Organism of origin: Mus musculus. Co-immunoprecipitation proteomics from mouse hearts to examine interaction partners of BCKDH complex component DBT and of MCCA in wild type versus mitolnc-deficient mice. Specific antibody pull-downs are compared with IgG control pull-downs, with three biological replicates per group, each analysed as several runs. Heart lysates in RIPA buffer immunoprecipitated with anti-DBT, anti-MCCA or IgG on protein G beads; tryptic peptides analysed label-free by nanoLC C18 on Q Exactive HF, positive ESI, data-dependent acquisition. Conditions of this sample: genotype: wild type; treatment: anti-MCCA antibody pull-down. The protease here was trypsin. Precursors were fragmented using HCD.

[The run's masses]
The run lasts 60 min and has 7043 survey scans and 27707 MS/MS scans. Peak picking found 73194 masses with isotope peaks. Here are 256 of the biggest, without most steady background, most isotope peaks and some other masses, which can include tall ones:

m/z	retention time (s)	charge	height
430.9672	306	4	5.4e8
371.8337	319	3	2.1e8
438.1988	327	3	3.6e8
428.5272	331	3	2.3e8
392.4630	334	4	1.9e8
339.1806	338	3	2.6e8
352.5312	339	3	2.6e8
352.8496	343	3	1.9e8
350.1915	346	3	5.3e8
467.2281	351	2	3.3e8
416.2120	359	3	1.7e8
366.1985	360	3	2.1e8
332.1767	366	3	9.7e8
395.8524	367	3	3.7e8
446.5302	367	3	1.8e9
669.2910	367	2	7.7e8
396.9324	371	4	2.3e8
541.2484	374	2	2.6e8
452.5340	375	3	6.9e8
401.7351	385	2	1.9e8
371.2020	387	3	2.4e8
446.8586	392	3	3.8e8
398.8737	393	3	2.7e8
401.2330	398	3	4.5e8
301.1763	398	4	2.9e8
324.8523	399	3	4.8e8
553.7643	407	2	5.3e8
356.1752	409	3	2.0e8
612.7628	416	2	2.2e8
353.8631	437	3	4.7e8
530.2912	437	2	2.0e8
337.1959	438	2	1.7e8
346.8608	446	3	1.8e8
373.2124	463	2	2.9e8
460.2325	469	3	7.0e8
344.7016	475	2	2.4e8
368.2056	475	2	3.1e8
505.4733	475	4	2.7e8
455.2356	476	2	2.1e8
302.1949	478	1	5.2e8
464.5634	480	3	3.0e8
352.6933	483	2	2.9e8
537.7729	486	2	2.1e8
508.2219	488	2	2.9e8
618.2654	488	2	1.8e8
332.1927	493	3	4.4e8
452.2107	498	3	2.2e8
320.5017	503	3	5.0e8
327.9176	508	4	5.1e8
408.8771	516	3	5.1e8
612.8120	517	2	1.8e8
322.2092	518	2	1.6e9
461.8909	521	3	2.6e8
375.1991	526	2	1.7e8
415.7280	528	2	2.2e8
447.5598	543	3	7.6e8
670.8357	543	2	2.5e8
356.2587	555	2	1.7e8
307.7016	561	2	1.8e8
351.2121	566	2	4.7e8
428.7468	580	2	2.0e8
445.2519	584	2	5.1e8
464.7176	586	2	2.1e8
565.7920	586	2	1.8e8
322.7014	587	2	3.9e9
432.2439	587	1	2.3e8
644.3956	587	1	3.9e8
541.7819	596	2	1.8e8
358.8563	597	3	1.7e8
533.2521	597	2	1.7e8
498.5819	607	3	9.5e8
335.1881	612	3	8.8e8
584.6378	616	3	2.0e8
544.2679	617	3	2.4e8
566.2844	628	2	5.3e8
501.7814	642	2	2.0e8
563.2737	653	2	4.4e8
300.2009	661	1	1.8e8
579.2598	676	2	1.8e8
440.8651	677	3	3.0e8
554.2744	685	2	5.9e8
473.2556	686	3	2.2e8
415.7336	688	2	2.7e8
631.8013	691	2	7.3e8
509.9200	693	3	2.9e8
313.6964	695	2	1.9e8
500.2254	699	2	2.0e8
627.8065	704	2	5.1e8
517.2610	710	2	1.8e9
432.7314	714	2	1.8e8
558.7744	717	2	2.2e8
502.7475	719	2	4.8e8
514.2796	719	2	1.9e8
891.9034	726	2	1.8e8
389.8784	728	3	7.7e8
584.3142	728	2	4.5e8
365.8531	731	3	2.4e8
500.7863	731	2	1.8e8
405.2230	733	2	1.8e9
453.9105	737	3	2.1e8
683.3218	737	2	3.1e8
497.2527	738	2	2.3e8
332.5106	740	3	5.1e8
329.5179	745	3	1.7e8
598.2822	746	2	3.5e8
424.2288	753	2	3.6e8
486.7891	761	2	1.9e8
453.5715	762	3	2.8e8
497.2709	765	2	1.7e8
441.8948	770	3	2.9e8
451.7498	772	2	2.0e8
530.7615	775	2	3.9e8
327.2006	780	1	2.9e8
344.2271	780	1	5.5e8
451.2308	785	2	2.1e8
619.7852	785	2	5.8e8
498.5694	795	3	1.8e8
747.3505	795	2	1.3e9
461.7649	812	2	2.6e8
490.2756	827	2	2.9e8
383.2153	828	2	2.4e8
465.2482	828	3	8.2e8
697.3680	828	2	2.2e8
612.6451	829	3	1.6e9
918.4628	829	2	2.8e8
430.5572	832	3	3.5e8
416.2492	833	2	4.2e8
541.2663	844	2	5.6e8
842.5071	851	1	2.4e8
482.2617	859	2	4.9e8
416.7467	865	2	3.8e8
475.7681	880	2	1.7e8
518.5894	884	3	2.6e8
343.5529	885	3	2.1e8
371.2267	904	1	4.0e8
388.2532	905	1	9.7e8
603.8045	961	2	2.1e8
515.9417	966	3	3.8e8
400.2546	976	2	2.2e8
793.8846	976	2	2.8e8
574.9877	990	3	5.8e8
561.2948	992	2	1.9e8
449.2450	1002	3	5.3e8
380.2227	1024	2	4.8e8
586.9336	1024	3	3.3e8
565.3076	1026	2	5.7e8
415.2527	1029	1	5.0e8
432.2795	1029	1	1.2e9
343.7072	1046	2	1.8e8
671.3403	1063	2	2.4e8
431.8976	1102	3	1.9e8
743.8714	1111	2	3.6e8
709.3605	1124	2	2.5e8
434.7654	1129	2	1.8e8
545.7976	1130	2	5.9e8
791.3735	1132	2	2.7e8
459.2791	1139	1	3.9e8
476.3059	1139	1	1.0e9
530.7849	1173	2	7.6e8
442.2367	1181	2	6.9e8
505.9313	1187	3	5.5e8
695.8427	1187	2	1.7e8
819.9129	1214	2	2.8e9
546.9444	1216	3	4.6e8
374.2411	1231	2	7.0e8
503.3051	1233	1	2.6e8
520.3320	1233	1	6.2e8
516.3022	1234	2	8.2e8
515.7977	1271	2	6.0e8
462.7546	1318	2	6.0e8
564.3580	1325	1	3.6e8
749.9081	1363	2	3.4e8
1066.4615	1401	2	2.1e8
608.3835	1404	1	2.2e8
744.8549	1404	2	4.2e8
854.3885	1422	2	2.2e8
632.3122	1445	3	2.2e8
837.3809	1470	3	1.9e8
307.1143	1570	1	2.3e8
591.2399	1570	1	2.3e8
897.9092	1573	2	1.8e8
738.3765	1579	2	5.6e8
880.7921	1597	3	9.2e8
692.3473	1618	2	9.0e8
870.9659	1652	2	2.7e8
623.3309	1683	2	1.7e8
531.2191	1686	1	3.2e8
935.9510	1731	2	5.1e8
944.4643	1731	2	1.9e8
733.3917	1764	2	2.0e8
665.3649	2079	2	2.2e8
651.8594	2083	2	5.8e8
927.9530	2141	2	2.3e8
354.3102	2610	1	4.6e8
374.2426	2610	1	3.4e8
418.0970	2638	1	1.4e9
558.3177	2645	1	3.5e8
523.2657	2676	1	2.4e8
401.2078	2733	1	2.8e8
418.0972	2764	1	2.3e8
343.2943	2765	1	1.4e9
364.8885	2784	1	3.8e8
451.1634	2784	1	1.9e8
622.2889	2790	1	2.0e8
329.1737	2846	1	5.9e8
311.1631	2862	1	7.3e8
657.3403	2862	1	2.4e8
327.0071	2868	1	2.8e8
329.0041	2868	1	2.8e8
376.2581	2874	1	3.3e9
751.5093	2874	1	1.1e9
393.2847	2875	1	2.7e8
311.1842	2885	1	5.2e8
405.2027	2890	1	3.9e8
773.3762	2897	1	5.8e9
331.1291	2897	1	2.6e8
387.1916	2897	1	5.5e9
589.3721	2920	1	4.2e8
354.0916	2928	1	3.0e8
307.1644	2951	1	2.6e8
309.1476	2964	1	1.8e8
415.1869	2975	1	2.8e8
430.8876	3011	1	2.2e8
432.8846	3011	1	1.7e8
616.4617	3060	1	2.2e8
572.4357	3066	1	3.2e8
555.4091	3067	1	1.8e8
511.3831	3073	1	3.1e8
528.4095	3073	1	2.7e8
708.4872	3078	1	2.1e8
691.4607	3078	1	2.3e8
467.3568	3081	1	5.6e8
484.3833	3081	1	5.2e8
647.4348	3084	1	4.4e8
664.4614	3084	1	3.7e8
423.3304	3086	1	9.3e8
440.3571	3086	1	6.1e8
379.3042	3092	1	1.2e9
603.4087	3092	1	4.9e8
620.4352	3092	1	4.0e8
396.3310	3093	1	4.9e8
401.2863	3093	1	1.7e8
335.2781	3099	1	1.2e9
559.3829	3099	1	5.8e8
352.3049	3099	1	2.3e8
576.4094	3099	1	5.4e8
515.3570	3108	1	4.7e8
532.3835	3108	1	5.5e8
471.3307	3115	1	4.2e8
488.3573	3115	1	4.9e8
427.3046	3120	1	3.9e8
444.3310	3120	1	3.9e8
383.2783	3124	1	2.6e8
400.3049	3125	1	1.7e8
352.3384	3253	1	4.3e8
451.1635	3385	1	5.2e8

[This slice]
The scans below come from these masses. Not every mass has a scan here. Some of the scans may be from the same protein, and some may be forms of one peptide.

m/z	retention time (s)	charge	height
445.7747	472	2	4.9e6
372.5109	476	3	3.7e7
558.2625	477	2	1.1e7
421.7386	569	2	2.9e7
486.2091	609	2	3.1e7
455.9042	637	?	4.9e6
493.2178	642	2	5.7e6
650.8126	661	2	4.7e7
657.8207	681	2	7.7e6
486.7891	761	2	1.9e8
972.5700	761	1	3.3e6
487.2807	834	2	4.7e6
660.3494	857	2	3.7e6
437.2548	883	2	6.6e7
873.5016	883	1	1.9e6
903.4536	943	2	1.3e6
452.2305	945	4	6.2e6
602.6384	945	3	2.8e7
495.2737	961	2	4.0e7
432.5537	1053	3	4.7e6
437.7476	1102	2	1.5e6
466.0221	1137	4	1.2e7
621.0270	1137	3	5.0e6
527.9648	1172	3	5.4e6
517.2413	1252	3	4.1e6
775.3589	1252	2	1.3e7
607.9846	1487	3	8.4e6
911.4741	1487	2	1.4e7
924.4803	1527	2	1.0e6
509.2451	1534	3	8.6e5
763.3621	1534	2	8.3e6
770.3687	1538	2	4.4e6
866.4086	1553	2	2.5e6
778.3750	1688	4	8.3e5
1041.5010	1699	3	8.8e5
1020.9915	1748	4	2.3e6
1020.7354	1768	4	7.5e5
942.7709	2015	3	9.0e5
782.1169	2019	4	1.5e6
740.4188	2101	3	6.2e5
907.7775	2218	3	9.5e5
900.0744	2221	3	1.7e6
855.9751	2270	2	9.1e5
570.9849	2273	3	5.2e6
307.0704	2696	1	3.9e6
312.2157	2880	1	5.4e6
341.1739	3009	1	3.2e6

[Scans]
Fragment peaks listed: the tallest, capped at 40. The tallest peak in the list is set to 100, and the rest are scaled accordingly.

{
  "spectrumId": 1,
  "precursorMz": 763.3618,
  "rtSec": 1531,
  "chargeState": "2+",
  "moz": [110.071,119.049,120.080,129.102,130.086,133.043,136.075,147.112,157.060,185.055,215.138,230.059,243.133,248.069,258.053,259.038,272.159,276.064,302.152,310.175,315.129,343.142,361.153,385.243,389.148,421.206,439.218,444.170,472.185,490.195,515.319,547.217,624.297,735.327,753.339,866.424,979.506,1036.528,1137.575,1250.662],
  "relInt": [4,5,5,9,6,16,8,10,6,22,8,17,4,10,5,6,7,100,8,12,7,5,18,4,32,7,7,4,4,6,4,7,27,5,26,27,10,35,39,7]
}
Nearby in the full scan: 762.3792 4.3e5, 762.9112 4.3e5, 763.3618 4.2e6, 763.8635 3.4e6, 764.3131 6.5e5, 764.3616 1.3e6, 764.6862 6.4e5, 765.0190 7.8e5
Sequence: C[+57.0215]DITGLIEGQEYK (confident)
Ions assigned:
147.112: y1
310.175: y2
439.218: y3
624.297: y5
753.339: y6
866.424: y7
979.506: y8
1036.528: y9
1137.575: y10
1250.662: y11
276.064: b2
389.148: b3
490.195: b4
547.217: b5
129.102: y1-18
130.086: y1-17
421.206: y3-18
735.327: y6-18
258.053: b2-18
472.185: b4-18
133.043: a1
248.069: a2
361.153: a3
215.138: int IT
243.133: int IE
272.159: int ITG
315.129: int EGQ
385.243: int ITGL
444.170: int EGQE
136.075: imm. Y

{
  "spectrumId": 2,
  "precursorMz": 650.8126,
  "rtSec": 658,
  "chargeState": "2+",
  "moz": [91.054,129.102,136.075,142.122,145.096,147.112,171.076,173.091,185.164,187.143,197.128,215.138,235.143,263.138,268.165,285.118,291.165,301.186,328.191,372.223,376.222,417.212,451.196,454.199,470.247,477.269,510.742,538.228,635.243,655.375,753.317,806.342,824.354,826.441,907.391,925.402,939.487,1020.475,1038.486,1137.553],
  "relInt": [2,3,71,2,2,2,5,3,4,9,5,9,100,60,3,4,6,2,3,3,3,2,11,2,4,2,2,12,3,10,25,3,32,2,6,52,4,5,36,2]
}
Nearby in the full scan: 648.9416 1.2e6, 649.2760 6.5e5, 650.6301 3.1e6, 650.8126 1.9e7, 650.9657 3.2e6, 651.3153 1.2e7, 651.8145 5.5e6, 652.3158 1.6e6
Sequence: YVITATNSC[+57.0215]GSK (confident)
Ions assigned:
147.112: y1
291.165: y3
451.196: y4
538.228: y5
753.317: y7
824.354: y8
925.402: y9
1038.486: y10
1137.553: y11
263.138: b2
376.222: b3
477.269: b4
129.102: y1-18
635.243: y6-17
806.342: y8-18
907.391: y9-18
454.199: y9-18^2+
1020.475: y10-18
510.742: y10-18^2+
235.143: a2
145.096: int TA-28
173.091: int TA
187.143: int IT-28
197.128: int IT-18
215.138: int IT
136.075: imm. Y

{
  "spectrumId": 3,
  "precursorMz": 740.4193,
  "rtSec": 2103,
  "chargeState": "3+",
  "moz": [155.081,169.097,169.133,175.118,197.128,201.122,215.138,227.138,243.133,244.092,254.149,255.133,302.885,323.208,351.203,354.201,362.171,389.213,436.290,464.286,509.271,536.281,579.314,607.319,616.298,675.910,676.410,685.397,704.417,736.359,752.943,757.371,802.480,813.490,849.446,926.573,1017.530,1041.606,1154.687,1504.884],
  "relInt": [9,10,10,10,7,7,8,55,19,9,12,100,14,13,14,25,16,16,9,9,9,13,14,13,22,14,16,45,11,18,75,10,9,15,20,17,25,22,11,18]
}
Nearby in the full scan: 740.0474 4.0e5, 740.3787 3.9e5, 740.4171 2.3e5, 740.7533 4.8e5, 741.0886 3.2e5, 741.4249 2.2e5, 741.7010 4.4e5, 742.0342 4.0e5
Sequence: [+26.0157]-VEVFDVPGPVLDLKPVVTNR (fairly confident)
Ions assigned:
175.118: y1
685.397: y6
813.490: y7
926.573: y8
1041.606: y9
1154.687: y10
675.910: y12^2+
704.417: y13^2+
1504.884: y14
752.943: y14^2+
802.480: y15^2+
255.133: b2
354.201: b3
616.298: b5
227.138: a2
155.081: int PG
169.133: int VP-28
197.128: int VP
201.122: int VT
254.149: int VPG
351.203: int VPGP
362.171: int VFD
464.286: int PGPVL
579.314: int PGPVLD
676.410: y12^2+ M+1

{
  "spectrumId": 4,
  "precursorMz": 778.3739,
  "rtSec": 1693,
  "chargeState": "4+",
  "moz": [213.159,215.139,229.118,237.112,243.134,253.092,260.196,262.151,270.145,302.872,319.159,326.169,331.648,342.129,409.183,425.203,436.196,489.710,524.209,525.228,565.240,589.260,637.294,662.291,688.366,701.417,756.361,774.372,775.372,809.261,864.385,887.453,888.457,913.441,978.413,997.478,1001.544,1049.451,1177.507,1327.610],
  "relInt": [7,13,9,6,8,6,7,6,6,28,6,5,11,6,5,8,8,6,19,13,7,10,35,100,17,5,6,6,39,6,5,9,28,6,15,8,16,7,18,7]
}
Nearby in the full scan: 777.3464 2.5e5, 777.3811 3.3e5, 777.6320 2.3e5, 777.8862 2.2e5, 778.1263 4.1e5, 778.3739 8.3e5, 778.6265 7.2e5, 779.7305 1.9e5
Sequence: DGVHDIPEDAQLETAENSSVIIIPEC[+57.0215]TR picked at isotope +2 (leaning) or DGVHDIPEDAQLETAEN[+0.9840]SSVIIIPEC[+57.0215]TR picked at isotope +1 (doubtful)
Either deamidation, or the instrument picked a heavier isotope.
Ions assigned for the first candidate:
436.196: y3
565.240: y4
662.291: y5
331.648: y5^2+
775.372: y6
888.457: y7
1001.544: y8
409.183: b4
524.209: b5
637.294: b6
978.413: b9
489.710: b9^2+
1049.451: b10
525.228: b10^2+
1177.507: b11
589.260: b11^2+
213.159: int VI
215.139: int LE-28
229.118: int DI
243.134: int LE
253.092: int HD
326.169: int DIP
342.129: int PED

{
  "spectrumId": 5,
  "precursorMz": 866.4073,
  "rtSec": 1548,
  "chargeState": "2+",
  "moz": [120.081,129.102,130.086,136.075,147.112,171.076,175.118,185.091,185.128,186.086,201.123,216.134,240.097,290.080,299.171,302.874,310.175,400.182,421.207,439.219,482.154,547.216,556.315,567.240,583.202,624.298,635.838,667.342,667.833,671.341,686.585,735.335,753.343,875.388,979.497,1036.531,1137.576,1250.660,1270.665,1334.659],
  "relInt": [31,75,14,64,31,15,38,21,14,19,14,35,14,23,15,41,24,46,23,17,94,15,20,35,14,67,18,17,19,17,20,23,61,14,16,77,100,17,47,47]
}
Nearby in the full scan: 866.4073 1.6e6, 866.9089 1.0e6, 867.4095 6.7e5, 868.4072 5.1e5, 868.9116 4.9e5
Relative to scan 1, this peptide measures about 206.09 Da heavier. Shared peaks include that scan's y2, y3, y5, y6, y8, y9, y10 and y11. Moved by the same mass: that scan's b2 to 482.154 (b4 here).
Sequence: SKC[+47.9847]DITGLIEGQEYK (fairly confident)
Ions assigned:
147.112: y1
310.175: y2
439.219: y3
624.298: y5
753.343: y6
979.497: y8
1036.531: y9
1137.576: y10
1250.660: y11
216.134: b2
482.154: b4
129.102: y1-18
130.086: y1-17
421.207: y3-18
735.335: y6-18
186.086: int GQ
136.075: imm. Y

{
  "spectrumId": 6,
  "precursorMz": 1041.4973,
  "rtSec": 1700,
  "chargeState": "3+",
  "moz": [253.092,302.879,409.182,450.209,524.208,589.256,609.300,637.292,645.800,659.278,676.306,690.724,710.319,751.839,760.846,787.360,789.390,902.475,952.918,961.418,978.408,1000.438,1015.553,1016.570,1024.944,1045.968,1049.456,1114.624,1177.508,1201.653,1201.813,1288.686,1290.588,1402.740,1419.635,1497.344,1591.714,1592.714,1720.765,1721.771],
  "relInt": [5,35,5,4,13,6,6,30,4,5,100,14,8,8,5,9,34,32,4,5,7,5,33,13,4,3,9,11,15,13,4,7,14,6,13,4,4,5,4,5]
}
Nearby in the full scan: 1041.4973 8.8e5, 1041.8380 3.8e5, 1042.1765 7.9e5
Sequence: DGVHDIPEDAQLETAENSSVIIIPEC[+57.0215]TR[+14.0157] (tentative) or DGVHDIPEDAQLETAENSSVIIIPE[+14.0157]C[+57.0215]TR (doubtful)
Localization is not certain.
Ions assigned for the first candidate:
450.209: y3
676.306: y5
789.390: y6
902.475: y7
1015.553: y8
1114.624: y9
1201.653: y10
1288.686: y11
1402.740: y12
409.182: b4
524.208: b5
637.292: b6
978.408: b9
1049.456: b10
1177.508: b11
589.256: b11^2+
1290.588: b12
645.800: b12^2+
1419.635: b13
710.319: b13^2+
760.846: b14^2+
1591.714: b15
1720.765: b16
961.418: b18^2+
659.278: y5-17
751.839: b14-18^2+
787.360: b15-18^2+
952.918: b18-17^2+
1045.968: b20-17^2+
609.300: a6
253.092: int HD
1592.714: b15 M+1
1721.771: b16 M+1

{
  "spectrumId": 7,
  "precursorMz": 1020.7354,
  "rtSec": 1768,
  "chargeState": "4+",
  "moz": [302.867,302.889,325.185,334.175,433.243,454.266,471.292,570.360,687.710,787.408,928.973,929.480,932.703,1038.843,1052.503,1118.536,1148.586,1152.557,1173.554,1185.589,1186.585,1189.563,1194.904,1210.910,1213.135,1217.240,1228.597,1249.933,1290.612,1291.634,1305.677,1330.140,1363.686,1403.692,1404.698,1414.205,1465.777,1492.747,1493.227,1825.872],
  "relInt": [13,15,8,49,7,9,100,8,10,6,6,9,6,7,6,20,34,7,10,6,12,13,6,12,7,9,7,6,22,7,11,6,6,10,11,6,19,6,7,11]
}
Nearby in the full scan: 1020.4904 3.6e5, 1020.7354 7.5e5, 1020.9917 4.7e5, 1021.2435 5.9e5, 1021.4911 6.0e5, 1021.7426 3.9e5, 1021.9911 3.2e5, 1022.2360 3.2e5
Sequence: GYIVEM[+15.9949]Q[+0.9840]EEGTTDWKPVNEPDKLLTAC[+57.0215]EC[+57.0215]VVPNLK (doubtful) or GYIVEM[+15.9949]QEEGTTDWKPVNEPDKLLTAC[+57.0215]EC[+57.0215]VVPNLK picked at isotope +1 (doubtful) or GYIVEM[+15.9949]QEEGTTDWKPVN[+0.9840]EPDKLLTAC[+57.0215]EC[+57.0215]VVPNLK (doubtful)
Ions assigned for the first candidate:
471.292: y4
570.360: y5
1118.536: y9
1189.563: y10
1290.612: y11
1403.692: y12
928.973: y16^2+
1148.586: y20^2+
1305.677: y22^2+
1492.747: y26^2+
1173.554: y30^3+
334.175: b3
433.243: b4
454.266: y4-17
1404.698: y24-18^2+
325.185: int PNL
929.480: y16^2+ M+1

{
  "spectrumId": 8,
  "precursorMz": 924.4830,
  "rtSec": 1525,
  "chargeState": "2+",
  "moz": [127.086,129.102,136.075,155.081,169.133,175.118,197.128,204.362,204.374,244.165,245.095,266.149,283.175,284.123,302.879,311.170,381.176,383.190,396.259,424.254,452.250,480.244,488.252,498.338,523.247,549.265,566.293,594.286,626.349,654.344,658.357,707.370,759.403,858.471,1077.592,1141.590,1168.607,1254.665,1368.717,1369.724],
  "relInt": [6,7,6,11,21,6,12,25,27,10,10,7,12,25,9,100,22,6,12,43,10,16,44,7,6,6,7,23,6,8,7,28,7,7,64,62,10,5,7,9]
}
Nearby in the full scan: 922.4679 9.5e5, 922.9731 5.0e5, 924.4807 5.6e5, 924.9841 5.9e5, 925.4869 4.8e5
Sequence: [+26.0157]-AGEPVNIPADVTGLPM[+15.9949]PK (leaning) or [+26.0157]-AGEPVNIPADVTGLP[+15.9949]MPK (doubtful)
Localization is not certain.
Ions assigned for the first candidate:
244.165: y2
488.252: y4
658.357: y6
759.403: y7
858.471: y8
1141.590: y11
1254.665: y12
1368.717: y13
155.081: b2
284.123: b3
381.176: b4
480.244: b5
594.286: b6
707.370: b7
129.102: y1-18
424.254: y4-64
1077.592: y11-64
127.086: a2
452.250: a5
566.293: a6
311.170: int PVN
383.190: int GEPV
1369.724: y13 M+1

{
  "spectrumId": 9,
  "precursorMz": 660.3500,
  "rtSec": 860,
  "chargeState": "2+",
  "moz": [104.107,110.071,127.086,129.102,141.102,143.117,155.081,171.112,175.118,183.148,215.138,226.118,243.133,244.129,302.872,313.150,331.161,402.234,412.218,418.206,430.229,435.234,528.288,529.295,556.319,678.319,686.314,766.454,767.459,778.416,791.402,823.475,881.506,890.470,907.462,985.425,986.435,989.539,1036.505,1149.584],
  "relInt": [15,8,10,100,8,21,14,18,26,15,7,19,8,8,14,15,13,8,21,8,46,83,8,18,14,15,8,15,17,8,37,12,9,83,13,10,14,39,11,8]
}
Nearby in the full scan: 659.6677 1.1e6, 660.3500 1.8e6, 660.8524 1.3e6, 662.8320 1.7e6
Sequence: SDKVVIQDPYR (confident)
Ions assigned:
175.118: y1
435.234: y3
678.319: y5
791.402: y6
890.470: y7
989.539: y8
331.161: b3
430.229: b4
529.295: b5
418.206: y3-17
313.150: b3-18
412.218: b4-18
402.234: a4
244.129: int DK

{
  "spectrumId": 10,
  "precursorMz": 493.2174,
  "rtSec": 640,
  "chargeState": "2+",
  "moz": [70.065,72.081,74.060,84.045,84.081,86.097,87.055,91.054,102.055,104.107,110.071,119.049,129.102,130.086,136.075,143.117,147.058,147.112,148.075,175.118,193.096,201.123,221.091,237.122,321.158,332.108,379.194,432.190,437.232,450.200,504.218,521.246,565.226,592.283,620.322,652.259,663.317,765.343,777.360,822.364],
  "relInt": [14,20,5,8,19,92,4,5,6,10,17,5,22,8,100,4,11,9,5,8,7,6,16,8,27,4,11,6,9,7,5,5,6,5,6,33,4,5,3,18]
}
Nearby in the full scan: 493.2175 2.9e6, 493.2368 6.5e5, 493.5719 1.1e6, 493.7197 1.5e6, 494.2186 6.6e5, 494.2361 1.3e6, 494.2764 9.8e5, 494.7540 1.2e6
Sequence: YGISDEC[+71.0371]K (fairly confident)
Ions assigned:
147.112: y1
321.158: y2
450.200: y3
565.226: y4
652.259: y5
765.343: y6
822.364: y7
221.091: b2
129.102: y1-18
130.086: y1-17
432.190: y3-18
193.096: a2
201.123: int IS
332.108: int SDE
84.045: imm. E-18
84.081: imm. K-17
86.097: imm. L/I
102.055: imm. E
136.075: imm. Y

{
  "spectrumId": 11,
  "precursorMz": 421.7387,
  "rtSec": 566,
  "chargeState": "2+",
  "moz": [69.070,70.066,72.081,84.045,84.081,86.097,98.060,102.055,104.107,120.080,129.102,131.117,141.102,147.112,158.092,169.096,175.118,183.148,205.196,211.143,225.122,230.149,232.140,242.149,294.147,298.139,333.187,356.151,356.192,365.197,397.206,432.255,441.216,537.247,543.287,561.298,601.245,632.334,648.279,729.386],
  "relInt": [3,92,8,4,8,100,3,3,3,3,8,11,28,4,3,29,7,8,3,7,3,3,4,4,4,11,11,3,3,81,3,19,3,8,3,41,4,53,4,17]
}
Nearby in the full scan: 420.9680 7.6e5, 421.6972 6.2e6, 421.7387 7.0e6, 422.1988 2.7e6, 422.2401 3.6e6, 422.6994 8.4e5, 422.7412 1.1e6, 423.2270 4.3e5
Sequence: IPAEVTGR (confident)
Ions assigned:
175.118: y1
232.140: y2
333.187: y3
432.255: y4
561.298: y5
632.334: y6
729.386: y7
365.197: y7^2+
211.143: b2
158.092: y1-17
543.287: y5-18
356.192: y7-18^2+
183.148: a2
141.102: int PA-28
169.096: int PA
298.139: int PAE
397.206: int PAEV
70.066: imm. P
72.081: imm. V
84.045: imm. E-18
86.097: imm. L/I
102.055: imm. E

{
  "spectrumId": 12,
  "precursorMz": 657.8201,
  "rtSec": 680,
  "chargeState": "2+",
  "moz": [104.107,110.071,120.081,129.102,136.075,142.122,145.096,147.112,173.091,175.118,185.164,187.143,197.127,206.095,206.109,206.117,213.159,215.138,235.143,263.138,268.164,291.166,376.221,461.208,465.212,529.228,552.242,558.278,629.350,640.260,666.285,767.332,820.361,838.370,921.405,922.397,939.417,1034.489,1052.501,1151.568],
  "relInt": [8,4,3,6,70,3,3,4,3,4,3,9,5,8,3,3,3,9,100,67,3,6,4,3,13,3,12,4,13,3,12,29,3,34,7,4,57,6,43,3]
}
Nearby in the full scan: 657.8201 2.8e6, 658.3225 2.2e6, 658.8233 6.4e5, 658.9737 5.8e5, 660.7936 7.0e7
Compared with scan 2, this peptide measures about 14.02 Da heavier. Recurring here: scan 2's b2, b3, y1 and y3. Shifted by that mass: that scan's y4 to 465.212, y5 to 552.242, y7 to 767.332, y8 to 838.370, y9 to 939.417.
Sequence: YVITATNSC[+71.0371]GSK (fairly confident)
Ions assigned:
147.112: y1
291.166: y3
465.212: y4
552.242: y5
666.285: y6
767.332: y7
838.370: y8
939.417: y9
1052.501: y10
1151.568: y11
263.138: b2
376.221: b3
129.102: y1-18
820.361: y8-18
921.405: y9-18
922.397: y9-17
461.208: y9-18^2+
1034.489: y10-18
235.143: a2
145.096: int TA-28
173.091: int TA
185.164: int VI-28
187.143: int IT-28
197.127: int IT-18
213.159: int VI
215.138: int IT
136.075: imm. Y

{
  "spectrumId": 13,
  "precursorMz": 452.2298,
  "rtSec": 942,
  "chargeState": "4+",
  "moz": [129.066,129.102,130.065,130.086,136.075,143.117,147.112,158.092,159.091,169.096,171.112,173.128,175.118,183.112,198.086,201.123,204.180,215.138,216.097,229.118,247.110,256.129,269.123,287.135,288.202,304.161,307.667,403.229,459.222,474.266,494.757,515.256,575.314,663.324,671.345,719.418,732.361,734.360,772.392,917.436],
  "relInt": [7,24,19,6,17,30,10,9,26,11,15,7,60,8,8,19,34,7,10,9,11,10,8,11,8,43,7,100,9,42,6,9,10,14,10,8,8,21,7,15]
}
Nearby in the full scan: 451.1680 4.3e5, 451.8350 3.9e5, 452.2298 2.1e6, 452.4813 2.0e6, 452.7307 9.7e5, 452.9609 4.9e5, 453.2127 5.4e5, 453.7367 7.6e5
Sequence: KKSEWEEVTNTAVER (confident)
Ions assigned:
175.118: y1
304.161: y2
403.229: y3
474.266: y4
575.314: y5
129.102: b2^2+
917.436: b7
459.222: b7^2+
158.092: y1-17
287.135: y2-17
671.345: y6-18
772.392: y7-18
143.117: int AV-28
171.112: int AV
173.128: int VT-28
183.112: int VT-18
198.086: int TN-18
201.123: int VT
216.097: int TN
229.118: int EV
159.091: imm. W

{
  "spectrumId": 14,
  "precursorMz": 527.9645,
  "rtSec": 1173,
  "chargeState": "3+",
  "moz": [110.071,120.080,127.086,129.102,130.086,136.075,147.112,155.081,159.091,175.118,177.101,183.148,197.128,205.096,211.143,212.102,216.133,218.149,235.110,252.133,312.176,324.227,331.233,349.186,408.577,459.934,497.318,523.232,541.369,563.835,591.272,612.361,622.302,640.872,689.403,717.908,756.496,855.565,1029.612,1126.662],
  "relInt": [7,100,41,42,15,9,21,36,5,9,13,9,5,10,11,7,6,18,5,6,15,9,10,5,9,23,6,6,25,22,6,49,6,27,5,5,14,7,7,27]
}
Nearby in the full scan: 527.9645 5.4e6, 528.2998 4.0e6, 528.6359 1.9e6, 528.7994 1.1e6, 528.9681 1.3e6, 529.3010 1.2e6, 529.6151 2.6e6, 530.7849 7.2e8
Sequence: FGPGPPC[+71.0371]VSKPLLAK (fairly confident)
Ions assigned:
147.112: y1
218.149: y2
331.233: y3
541.369: y5
756.496: y7
855.565: y8
1029.612: y9
1126.662: y10
563.835: y10^2+
612.361: y11^2+
640.872: y12^2+
689.403: y13^2+
459.934: y13^3+
717.908: y14^2+
205.096: b2
129.102: y1-18
130.086: y1-17
177.101: a2
127.086: int GP-28
155.081: int GP
183.148: int PL-28
211.143: int PL
212.102: int GPG
216.133: int SK
252.133: int PGP
324.227: int PLL
349.186: int PGPP
523.232: int PGPPC[+71.0371]
622.302: int PGPPC[+71.0371]V
120.080: imm. F

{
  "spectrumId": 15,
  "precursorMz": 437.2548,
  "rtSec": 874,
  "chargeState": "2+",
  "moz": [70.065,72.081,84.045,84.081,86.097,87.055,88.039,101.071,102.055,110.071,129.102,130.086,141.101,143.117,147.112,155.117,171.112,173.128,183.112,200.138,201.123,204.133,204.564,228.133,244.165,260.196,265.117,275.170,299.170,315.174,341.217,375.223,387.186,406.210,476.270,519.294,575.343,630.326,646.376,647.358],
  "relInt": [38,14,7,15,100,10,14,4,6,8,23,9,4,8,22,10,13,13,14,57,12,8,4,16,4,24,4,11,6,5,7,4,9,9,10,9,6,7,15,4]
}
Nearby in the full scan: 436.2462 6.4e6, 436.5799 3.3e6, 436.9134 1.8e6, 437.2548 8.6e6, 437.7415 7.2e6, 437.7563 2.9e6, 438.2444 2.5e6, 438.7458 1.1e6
Sequence: NLAVTDIK (confident)
Ions assigned:
147.112: y1
260.196: y2
375.223: y3
476.270: y4
575.343: y5
646.376: y6
228.133: b2
299.170: b3
129.102: y1-18
130.086: y1-17
315.174: y6-17^2+
87.055: a1
200.138: a2
143.117: int AV-28
171.112: int AV
173.128: int VT-28
183.112: int VT-18
201.123: int VT
387.186: int AVTD
72.081: imm. V
84.081: imm. K-17
86.097: imm. L/I
88.039: imm. D

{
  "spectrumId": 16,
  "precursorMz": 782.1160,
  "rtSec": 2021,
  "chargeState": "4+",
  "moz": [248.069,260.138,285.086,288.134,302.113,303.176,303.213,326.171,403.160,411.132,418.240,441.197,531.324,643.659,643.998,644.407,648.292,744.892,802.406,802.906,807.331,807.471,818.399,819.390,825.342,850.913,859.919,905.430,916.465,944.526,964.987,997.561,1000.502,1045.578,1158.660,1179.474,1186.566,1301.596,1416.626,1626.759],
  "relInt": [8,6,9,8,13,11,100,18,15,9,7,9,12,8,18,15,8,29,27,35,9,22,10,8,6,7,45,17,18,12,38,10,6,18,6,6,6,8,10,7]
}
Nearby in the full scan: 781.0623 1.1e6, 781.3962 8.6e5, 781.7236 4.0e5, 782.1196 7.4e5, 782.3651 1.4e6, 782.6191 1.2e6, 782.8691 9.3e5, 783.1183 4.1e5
Sequence: AESC[+57.0215]YLTWDAPLDN[+0.9840]GGSEITHYIIDKR (confident)
Ions assigned:
303.213: y2
418.240: y3
531.324: y4
644.407: y5
807.471: y6
944.526: y7
1045.578: y8
1158.660: y9
744.892: y13^2+
802.406: y14^2+
859.919: y15^2+
916.465: y16^2+
964.987: y17^2+
643.659: y17^3+
1000.502: y18^2+
825.342: b7
850.913: y15-18^2+
807.331: b7-18
1179.474: b10-18
248.069: int SC[+57.0215]
260.138: int TW-28
288.134: int TW
302.113: int WD
326.171: int PLD
403.160: int TWD
411.132: int SC[+57.0215]Y
441.197: int PLDN[+0.9840]
802.906: y14^2+ M+1

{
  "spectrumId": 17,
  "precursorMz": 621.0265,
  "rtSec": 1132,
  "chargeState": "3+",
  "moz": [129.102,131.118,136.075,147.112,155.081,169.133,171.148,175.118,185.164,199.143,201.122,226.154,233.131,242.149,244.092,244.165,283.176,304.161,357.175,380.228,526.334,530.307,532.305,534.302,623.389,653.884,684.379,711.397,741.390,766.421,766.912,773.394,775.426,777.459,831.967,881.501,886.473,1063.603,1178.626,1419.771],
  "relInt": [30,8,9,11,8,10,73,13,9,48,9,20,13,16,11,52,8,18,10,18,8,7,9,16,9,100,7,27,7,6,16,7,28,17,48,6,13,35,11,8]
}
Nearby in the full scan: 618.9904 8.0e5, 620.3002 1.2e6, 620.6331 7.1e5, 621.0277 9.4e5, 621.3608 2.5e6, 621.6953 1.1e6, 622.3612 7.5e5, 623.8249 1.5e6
Sequence: VVIQDPYRLPGPPGKPK (confident)
Ions assigned:
147.112: y1
244.165: y2
526.334: y5
623.389: y6
777.459: y8
653.884: y12^2+
711.397: y13^2+
775.426: y14^2+
831.967: y15^2+
881.501: y16^2+
199.143: b2
129.102: y1-18
226.154: y2-18
766.421: y14-18^2+
766.912: y14-17^2+
171.148: a2
155.081: int PG
242.149: int IQ
244.092: int QD
283.176: int PGK
357.175: int IQD
380.228: int PPGK
530.307: int PYRL
534.302: int PGPPGK
684.379: int PYRLPG
136.075: imm. Y

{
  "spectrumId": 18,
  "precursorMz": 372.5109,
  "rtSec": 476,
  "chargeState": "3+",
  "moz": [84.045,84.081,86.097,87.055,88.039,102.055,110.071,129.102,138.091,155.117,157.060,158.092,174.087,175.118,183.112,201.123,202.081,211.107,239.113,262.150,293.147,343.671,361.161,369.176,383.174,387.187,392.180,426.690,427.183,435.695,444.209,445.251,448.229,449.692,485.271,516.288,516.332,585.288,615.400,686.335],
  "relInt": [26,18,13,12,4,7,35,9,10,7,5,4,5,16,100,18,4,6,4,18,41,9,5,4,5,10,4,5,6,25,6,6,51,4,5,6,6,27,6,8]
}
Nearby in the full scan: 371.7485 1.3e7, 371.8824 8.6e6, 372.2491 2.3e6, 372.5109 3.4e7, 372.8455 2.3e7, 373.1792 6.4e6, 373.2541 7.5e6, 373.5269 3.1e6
Sequence: EVNSTHWSR (confident)
Ions assigned:
175.118: y1
262.150: y2
448.229: y3
585.288: y4
293.147: y4^2+
686.335: y5
343.671: y5^2+
387.187: y6^2+
444.209: y7^2+
158.092: y1-17
435.695: y7-17^2+
211.107: b2-18
102.055: a1
201.123: a2
174.087: int NS-28
202.081: int NS
239.113: int TH
84.045: imm. E-18
87.055: imm. N
110.071: imm. H

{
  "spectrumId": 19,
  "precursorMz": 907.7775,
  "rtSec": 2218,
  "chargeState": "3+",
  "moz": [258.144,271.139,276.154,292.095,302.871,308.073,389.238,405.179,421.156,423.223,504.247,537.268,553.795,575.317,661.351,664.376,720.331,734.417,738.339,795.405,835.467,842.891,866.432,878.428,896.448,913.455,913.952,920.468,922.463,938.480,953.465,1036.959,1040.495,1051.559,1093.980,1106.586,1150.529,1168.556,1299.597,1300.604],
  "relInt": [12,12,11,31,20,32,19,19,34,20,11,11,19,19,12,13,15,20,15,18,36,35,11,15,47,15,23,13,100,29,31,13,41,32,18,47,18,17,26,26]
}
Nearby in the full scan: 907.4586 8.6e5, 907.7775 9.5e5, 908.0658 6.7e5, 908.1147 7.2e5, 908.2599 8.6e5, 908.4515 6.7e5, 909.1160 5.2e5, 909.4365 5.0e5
Sequence: GSM[+15.9949]LVSWTPPLDNGGSPITGYWLEK (fairly confident)
Ions assigned:
276.154: y2
389.238: y3
575.317: y4
795.405: y6
896.448: y7
1106.586: y9
553.795: y9^2+
922.463: y17^2+
292.095: b3
405.179: b4
504.247: b5
258.144: y2-18
913.455: y17-18^2+
913.952: y17-17^2+
423.223: int PPLD
537.268: int PPLDN

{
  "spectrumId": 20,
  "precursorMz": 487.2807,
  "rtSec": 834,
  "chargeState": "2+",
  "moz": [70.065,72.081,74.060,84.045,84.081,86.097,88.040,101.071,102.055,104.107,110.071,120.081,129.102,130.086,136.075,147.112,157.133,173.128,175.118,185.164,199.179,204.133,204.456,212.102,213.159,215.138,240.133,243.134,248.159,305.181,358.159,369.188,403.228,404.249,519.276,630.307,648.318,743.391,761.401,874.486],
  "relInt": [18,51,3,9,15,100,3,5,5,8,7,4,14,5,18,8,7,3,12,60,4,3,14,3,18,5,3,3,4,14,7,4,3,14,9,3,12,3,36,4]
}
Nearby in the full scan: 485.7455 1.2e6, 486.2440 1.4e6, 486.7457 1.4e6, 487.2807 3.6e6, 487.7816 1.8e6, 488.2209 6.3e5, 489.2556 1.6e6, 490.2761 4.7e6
Sequence: VIIEN[+0.9840]VGTK (confident)
Ions assigned:
147.112: y1
248.159: y2
305.181: y3
404.249: y4
519.276: y5
648.318: y6
761.401: y7
874.486: y8
213.159: b2
129.102: y1-18
130.086: y1-17
630.307: y6-18
743.391: y7-18
185.164: a2
215.138: int IE-28
243.134: int IE
358.159: int IEN[+0.9840]
72.081: imm. V
74.060: imm. T
84.045: imm. E-18
84.081: imm. K-17
86.097: imm. L/I
102.055: imm. E

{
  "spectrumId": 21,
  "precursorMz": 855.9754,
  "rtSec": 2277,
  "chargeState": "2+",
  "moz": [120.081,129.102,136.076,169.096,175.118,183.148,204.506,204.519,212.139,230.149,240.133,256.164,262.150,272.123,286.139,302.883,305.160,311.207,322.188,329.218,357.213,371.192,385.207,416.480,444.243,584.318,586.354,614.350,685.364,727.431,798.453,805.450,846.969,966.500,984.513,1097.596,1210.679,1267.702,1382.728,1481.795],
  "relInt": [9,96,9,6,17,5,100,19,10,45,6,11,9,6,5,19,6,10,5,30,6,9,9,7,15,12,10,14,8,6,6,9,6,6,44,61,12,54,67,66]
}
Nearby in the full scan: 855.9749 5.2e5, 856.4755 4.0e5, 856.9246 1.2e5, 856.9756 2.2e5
Sequence: TKVDGLLEGLTYVFR (confident)
Ions assigned:
175.118: y1
322.188: y2
584.318: y4
685.364: y5
798.453: y6
984.513: y8
1097.596: y9
1210.679: y10
1267.702: y11
1382.728: y12
1481.795: y13
805.450: y14^2+
230.149: b2
329.218: b3
444.243: b4
614.350: b6
727.431: b7
305.160: y2-17
966.500: y8-18
212.139: b2-18
311.207: b3-18
586.354: a6
846.969: parent-18^2+
272.123: int VDG
286.139: int DGL
385.207: int VDGL
120.081: imm. F
136.076: imm. Y

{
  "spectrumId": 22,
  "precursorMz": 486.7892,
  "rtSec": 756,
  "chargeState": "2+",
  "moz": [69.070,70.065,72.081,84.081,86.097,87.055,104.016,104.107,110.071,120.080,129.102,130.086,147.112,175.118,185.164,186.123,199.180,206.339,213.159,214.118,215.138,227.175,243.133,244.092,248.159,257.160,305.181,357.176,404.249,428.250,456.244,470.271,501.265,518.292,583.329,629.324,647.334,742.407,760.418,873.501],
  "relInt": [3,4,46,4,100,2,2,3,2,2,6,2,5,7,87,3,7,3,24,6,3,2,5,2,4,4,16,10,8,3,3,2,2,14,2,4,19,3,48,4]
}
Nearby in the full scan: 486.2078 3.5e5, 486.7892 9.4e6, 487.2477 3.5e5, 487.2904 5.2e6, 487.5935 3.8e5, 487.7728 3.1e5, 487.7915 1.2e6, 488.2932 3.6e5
Compared with scan 20, the neutral mass is about 0.98 Da lighter. Shared peaks include that scan's b2, y1, y2, y3 and y4. Shifted by that mass: that scan's y5 to 518.292, y6 to 647.334, y7 to 760.418, y8 to 873.501.
Sequence: VIIENVGTK (confident)
Ions assigned:
147.112: y1
248.159: y2
305.181: y3
404.249: y4
518.292: y5
647.334: y6
760.418: y7
873.501: y8
213.159: b2
129.102: y1-18
130.086: y1-17
501.265: y5-17
629.324: y6-18
742.407: y7-18
428.250: y8-18^2+
185.164: a2
186.123: int NV-28
199.180: int II-28
214.118: int NV
215.138: int IE-28
227.175: int II
243.133: int IE
244.092: int EN
357.176: int IEN
456.244: int IENV
72.081: imm. V
84.081: imm. K-17
86.097: imm. L/I
87.055: imm. N

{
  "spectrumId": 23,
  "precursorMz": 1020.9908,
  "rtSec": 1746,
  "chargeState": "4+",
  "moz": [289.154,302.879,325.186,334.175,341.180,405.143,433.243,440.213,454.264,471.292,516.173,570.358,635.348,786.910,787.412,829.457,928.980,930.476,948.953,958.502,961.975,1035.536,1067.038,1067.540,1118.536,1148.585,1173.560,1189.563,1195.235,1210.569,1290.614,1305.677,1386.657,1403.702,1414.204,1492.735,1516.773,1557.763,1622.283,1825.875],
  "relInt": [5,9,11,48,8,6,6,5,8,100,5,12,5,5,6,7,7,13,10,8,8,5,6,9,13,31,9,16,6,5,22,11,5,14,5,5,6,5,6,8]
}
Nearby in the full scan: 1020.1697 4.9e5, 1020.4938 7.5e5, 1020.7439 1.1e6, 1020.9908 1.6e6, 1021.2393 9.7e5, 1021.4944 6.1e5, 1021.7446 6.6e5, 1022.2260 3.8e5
Sequence: GYIVEM[+15.9949]QEEGTTDWKPVNEPDKLLTAC[+57.0215]EC[+57.0215]VVPNLK picked at isotope +2 (fairly confident)
Ions assigned:
471.292: y4
570.358: y5
829.457: y7
958.502: y8
1118.536: y9
1189.563: y10
1290.614: y11
1403.702: y12
1516.773: y13
928.980: y16^2+
1148.585: y20^2+
1305.677: y22^2+
1492.735: y26^2+
334.175: b3
433.243: b4
454.264: y4-17
1386.657: y12-17
325.186: int PNL
341.180: int PDK
405.143: int EM[+15.9949]Q
440.213: int PVNE

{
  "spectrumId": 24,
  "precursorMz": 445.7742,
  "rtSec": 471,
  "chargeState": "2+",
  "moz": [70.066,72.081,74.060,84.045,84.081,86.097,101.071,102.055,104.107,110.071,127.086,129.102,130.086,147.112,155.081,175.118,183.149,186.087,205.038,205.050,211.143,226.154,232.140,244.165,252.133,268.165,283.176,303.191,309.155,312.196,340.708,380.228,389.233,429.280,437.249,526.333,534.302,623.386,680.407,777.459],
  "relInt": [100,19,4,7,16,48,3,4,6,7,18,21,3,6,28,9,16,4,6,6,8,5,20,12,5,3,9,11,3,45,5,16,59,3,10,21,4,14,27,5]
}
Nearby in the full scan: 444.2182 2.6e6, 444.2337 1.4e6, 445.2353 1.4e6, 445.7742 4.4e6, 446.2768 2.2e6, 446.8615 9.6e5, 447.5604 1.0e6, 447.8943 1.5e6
Relative to scan 17, this peptide measures about 970.52 Da lighter. The peaks in common include that scan's y1, y2, y5, y6 and y8.
Sequence: LPGPPGKPK (confident)
Ions assigned:
147.112: y1
244.165: y2
429.280: y4
526.333: y5
623.386: y6
312.196: y6^2+
680.407: y7
340.708: y7^2+
777.459: y8
389.233: y8^2+
211.143: b2
268.165: b3
129.102: y1-18
130.086: y1-17
226.154: y2-18
183.149: a2
127.086: int PG-28
155.081: int PG
252.133: int PGP
283.176: int PGK
309.155: int GPPG
380.228: int PPGK
534.302: int PGPPGK
70.066: imm. P
84.081: imm. K-17
86.097: imm. L/I

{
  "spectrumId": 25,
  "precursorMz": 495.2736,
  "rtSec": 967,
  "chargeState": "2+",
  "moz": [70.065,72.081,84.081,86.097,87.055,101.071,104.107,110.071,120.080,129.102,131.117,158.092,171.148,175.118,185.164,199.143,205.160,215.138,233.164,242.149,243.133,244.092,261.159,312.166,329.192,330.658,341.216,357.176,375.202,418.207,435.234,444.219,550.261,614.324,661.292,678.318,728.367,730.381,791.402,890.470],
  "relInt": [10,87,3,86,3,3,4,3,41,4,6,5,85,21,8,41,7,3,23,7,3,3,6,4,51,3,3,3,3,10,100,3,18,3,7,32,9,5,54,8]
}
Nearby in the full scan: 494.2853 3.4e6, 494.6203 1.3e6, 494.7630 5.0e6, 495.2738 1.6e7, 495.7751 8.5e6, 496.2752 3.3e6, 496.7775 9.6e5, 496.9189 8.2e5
Compared with scan 9, the neutral mass is about 330.15 Da lighter. The peaks in common include that scan's y1, y3, y5, y6 and y7. Moved by the same mass: scan 9's b5 to 199.143 (b2 here).
Sequence: VVIQDPYR (confident)
Ions assigned:
175.118: y1
435.234: y3
550.261: y4
678.318: y5
791.402: y6
890.470: y7
199.143: b2
158.092: y1-17
418.207: y3-17
661.292: y5-17
330.658: y5-18^2+
171.148: a2
242.149: int IQ
244.092: int QD
341.216: int VIQ
357.176: int IQD
70.065: imm. P
72.081: imm. V
86.097: imm. L/I
101.071: imm. Q

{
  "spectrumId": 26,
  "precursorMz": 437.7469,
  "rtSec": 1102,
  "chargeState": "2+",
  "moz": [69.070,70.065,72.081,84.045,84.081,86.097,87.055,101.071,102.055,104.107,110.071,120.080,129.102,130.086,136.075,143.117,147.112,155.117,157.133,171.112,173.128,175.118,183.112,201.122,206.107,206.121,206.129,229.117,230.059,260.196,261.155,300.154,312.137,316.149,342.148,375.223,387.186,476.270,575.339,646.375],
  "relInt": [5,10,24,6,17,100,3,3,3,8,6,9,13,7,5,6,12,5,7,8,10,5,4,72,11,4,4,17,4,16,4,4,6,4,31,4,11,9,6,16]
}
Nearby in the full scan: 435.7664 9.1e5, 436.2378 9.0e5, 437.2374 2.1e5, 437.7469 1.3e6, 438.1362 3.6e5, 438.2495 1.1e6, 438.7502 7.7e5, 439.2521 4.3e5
Against scan 15, the neutral mass is about 0.98 Da heavier. Recurring here: that scan's y1, y2, y3, y4, y5 and y6. Shifted by that mass: that scan's b2 to 229.117, b3 to 300.154.
Sequence: N[+0.9840]LAVTDIK (confident)
Ions assigned:
147.112: y1
260.196: y2
375.223: y3
476.270: y4
575.339: y5
646.375: y6
229.117: b2
300.154: b3
129.102: y1-18
130.086: y1-17
201.122: a2
143.117: int AV-28
171.112: int AV
316.149: int VTD
387.186: int AVTD
72.081: imm. V
84.081: imm. K-17
86.097: imm. L/I

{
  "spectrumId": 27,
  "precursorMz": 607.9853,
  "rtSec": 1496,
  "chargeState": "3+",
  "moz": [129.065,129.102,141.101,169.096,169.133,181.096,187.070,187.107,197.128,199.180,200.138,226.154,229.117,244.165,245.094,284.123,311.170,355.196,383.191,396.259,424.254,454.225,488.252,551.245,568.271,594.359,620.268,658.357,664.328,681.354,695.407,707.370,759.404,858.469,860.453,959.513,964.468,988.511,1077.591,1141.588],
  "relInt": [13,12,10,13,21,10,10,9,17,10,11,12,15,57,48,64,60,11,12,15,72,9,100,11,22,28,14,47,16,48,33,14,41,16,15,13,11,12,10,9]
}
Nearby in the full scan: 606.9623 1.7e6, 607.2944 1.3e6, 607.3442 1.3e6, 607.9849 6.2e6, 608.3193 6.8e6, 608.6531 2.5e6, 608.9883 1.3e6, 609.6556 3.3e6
Sequence: AGEPVNIPADVTGLPM[+15.9949]PK (confident)
Ions assigned:
244.165: y2
488.252: y4
658.357: y6
759.404: y7
858.469: y8
1141.588: y11
129.065: b2
454.225: b5
568.271: b6
681.354: b7
964.468: b10
129.102: y1-18
226.154: y2-18
424.254: y4-64
594.359: y6-64
695.407: y7-64
1077.591: y11-64
551.245: b6-17
664.328: b7-17
141.101: int PA-28
169.096: int PA
169.133: int PV-28
187.070: int GE
197.128: int PV
245.094: int PM[+15.9949]
284.123: int GEP
311.170: int PVN
383.191: int GEPV

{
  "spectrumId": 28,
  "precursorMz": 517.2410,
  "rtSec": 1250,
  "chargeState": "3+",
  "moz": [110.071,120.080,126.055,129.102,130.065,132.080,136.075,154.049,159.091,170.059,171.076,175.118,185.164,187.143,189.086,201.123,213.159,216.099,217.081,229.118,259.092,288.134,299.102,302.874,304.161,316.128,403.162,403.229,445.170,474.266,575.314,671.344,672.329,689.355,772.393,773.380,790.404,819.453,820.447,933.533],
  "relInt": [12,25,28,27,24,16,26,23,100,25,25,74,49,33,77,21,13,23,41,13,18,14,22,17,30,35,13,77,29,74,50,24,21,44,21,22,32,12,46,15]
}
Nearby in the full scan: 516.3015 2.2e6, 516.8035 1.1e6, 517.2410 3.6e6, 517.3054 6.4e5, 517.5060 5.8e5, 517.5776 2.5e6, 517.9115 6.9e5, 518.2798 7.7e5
Compared with scan 13, this peptide measures about 256.19 Da lighter. Recurring here: that scan's y1, y2, y3, y4 and y5.
Sequence: SEWEEVTNTAVER (confident)
Ions assigned:
175.118: y1
304.161: y2
403.229: y3
474.266: y4
575.314: y5
689.355: y6
790.404: y7
217.081: b2
403.162: b3
671.344: y6-18
672.329: y6-17
772.393: y7-18
773.380: y7-17
189.086: a2
201.123: int VT
216.099: int TN
229.118: int EV
259.092: int EE
288.134: int EW-28
316.128: int EW
445.170: int EWE
159.091: imm. W

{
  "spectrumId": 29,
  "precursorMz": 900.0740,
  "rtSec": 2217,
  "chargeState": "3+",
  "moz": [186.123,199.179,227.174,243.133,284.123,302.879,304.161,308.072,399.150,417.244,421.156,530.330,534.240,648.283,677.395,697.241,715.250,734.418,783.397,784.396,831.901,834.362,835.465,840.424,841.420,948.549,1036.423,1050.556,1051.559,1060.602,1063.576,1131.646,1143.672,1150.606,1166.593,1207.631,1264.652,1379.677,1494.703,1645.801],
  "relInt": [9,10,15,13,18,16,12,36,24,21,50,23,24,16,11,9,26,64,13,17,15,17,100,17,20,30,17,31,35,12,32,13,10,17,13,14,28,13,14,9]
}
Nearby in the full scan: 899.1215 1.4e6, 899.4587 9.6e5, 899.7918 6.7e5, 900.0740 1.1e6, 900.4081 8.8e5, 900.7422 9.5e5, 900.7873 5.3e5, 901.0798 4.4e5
Sequence: M[+15.9949]C[+57.0215]LLNWSDPADDGGSDITGFIIER (confident)
Ions assigned:
304.161: y2
417.244: y3
530.330: y4
677.395: y5
734.418: y6
835.465: y7
948.549: y8
1063.576: y9
1150.606: y10
1207.631: y11
1264.652: y12
1379.677: y13
1494.703: y14
831.901: y16^2+
308.072: b2
421.156: b3
534.240: b4
648.283: b5
834.362: b6
1036.423: b8
199.179: int LL-28
227.174: int LL
243.133: int IE
284.123: int DPA
399.150: int DPAD

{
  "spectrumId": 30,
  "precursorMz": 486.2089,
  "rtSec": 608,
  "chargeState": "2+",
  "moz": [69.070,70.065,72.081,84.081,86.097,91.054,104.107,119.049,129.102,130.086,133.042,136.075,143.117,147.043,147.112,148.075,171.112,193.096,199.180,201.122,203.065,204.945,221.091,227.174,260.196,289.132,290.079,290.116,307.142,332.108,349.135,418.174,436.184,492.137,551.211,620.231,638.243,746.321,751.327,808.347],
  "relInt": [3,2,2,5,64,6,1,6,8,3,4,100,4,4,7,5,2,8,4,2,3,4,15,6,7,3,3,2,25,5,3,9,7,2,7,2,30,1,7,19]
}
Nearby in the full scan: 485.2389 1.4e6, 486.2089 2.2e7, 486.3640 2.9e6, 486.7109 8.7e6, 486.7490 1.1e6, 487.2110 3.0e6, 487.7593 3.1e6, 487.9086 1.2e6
Compared with scan 10, this peptide measures about 14.02 Da lighter. The peaks in common include scan 10's b2 and y1. Moved by the same mass: scan 10's y2 to 307.142, y3 to 436.184, y4 to 551.211, y5 to 638.243, y6 to 751.327.
Sequence: YGISDEC[+57.0215]K (confident)
Ions assigned:
147.112: y1
307.142: y2
436.184: y3
551.211: y4
638.243: y5
751.327: y6
808.347: y7
221.091: b2
129.102: y1-18
130.086: y1-17
289.132: y2-18
290.116: y2-17
418.174: y3-18
620.231: y5-18
193.096: a2
143.117: int GI-28
171.112: int GI
201.122: int IS
203.065: int SD
290.079: int EC[+57.0215]
332.108: int SDE
492.137: int SDEC[+57.0215]
84.081: imm. K-17
86.097: imm. L/I
133.042: imm. C(cam)
136.075: imm. Y

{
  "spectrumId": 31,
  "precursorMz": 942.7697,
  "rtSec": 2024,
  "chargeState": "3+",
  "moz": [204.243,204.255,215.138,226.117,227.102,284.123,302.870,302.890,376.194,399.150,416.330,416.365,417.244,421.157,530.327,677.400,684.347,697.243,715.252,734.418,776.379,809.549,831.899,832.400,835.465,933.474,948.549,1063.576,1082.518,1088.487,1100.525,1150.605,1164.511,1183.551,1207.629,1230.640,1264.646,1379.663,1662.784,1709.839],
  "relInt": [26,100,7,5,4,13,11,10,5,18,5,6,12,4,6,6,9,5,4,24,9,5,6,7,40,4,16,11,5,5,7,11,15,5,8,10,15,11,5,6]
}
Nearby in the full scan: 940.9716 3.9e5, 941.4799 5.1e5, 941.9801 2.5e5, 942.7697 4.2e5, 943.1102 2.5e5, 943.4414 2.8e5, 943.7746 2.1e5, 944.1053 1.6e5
Against scan 29, this peptide measures about 128.09 Da heavier. Recurring here: that scan's y7, y8, y9, y10, y11, y12, y13 and y16^2+. Shifted by that mass: that scan's b5 to 776.379 (b6 here), b8 to 1164.511 (b9 here).
Sequence: KM[+15.9949]C[+57.0215]LLNWSDPADDGGSDITGFIIER (confident)
Ions assigned:
417.244: y3
530.327: y4
677.400: y5
734.418: y6
835.465: y7
948.549: y8
1063.576: y9
1150.605: y10
1207.629: y11
1264.646: y12
1379.663: y13
1662.784: y16
831.899: y16^2+
776.379: b6
1164.511: b9
215.138: int IT
284.123: int DPA
399.150: int DPAD
421.157: int M[+15.9949]C[+57.0215]L
832.400: y16^2+ M+1

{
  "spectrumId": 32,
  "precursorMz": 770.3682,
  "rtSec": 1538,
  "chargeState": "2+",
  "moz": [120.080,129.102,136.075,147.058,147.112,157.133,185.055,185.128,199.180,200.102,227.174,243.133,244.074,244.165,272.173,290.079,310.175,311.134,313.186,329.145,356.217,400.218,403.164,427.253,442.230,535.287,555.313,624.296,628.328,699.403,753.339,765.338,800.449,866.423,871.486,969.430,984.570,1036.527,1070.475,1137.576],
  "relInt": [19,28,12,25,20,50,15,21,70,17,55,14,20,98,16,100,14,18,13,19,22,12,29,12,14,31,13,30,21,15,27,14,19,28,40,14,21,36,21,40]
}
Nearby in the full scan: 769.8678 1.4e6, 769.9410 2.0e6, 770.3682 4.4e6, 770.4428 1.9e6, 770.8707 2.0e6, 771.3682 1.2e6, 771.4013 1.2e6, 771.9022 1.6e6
Against scan 1, this peptide measures about 14.01 Da heavier. Shared peaks include that scan's y1, y2, y5, y6, y7, y9 and y10. Moved by the same mass: that scan's b2 to 290.079, b3 to 403.164.
Sequence: C[+71.0371]DITGLIEGQEYK (leaning)
Ions assigned:
147.112: y1
310.175: y2
624.296: y5
753.339: y6
866.423: y7
1036.527: y9
1137.576: y10
290.079: b2
403.164: b3
129.102: y1-18
147.058: a1
356.217: int LIE
136.075: imm. Y

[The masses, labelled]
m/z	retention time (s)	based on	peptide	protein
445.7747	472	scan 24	LPGPPGKPK	Ttn
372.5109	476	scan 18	EVNSTHWSR	Ttn
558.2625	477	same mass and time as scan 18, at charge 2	EVNSTHWSR	Ttn
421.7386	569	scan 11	IPAEVTGR	Ttn
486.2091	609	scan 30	YGISDEC[+57.0215]K	Ttn
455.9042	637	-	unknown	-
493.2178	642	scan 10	YGISDEC[+71.0371]K	Ttn
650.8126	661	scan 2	YVITATNSC[+57.0215]GSK	Ttn
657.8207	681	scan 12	YVITATNSC[+71.0371]GSK	Ttn
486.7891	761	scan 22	VIIENVGTK	Ttn
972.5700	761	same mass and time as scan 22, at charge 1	VIIENVGTK	Ttn
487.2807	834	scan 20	VIIEN[+0.9840]VGTK	Ttn
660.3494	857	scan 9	SDKVVIQDPYR	Ttn
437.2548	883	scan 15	NLAVTDIK	Ttn
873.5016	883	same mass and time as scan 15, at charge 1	NLAVTDIK	Ttn
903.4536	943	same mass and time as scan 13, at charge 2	KKSEWEEVTNTAVER	Ttn
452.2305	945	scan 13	KKSEWEEVTNTAVER	Ttn
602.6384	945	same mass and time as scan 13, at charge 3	KKSEWEEVTNTAVER	Ttn
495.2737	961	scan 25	VVIQDPYR	Ttn
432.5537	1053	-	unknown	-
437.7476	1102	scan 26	N[+0.9840]LAVTDIK	Ttn
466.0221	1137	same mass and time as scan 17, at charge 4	VVIQDPYRLPGPPGKPK	Ttn
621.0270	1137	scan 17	VVIQDPYRLPGPPGKPK	Ttn
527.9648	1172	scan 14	FGPGPPC[+71.0371]VSKPLLAK	Ttn
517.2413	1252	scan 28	SEWEEVTNTAVER	Ttn
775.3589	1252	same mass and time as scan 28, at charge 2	SEWEEVTNTAVER	Ttn
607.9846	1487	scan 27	AGEPVNIPADVTGLPM[+15.9949]PK	Ttn
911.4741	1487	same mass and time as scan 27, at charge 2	AGEPVNIPADVTGLPM[+15.9949]PK	Ttn
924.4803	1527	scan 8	[+26.0157]-AGEPVNIPADVTGLPM[+15.9949]PK (site uncertain)	Ttn
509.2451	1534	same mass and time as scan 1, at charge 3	C[+57.0215]DITGLIEGQEYK	Ttn
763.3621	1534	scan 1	C[+57.0215]DITGLIEGQEYK	Ttn
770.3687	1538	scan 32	C[+71.0371]DITGLIEGQEYK (uncertain)	Ttn, if the peptide is right
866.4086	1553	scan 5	SKC[+47.9847]DITGLIEGQEYK	Ttn
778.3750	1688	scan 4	DGVHDIPEDAQLETAENSSVIIIPEC[+57.0215]TR picked at isotope +2 (uncertain)	Ttn
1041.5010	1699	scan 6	DGVHDIPEDAQLETAENSSVIIIPEC[+57.0215]TR[+14.0157] (site uncertain)	Ttn
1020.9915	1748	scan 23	GYIVEM[+15.9949]QEEGTTDWKPVNEPDKLLTAC[+57.0215]EC[+57.0215]VVPNLK picked at isotope +2	Ttn
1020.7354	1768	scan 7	GYIVEM[+15.9949]Q[+0.9840]EEGTTDWKPVNEPDKLLTAC[+57.0215]EC[+57.0215]VVPNLK (only a guess)	Ttn, if the peptide is right
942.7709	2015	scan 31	KM[+15.9949]C[+57.0215]LLNWSDPADDGGSDITGFIIER	Ttn
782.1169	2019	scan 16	AESC[+57.0215]YLTWDAPLDN[+0.9840]GGSEITHYIIDKR	Ttn
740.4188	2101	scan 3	[+26.0157]-VEVFDVPGPVLDLKPVVTNR	Ttn
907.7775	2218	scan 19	GSM[+15.9949]LVSWTPPLDNGGSPITGYWLEK	Ttn
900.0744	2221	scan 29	M[+15.9949]C[+57.0215]LLNWSDPADDGGSDITGFIIER	Ttn
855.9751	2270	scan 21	TKVDGLLEGLTYVFR	Ttn
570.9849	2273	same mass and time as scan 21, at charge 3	TKVDGLLEGLTYVFR	Ttn
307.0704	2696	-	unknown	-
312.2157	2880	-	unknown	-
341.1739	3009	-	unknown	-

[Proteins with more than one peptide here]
- Scans 1, 2, 3, 4, 5, 6, 8, 9, 10, 11, 12, 13, 14, 15, 16, 17, 18, 19, 20, 21, 22, 23, 24, 25, 26, 27, 28, 29, 30 and 31: 24 peptides of Titin (Ttn, A2ASS6). These scans cover residues 16672-16686, 16731-16739, 16750-16764, 16913-16920, 16939-16947, 16963-16974, 16980-17024, 17041-17055, 17201-17218, 17292-17326, 17331-17345, 17368-17395, 17402-17426, 17527-17561 and 17645-17672 of its 35213 residues. Scans 7 and 32 may belong here too.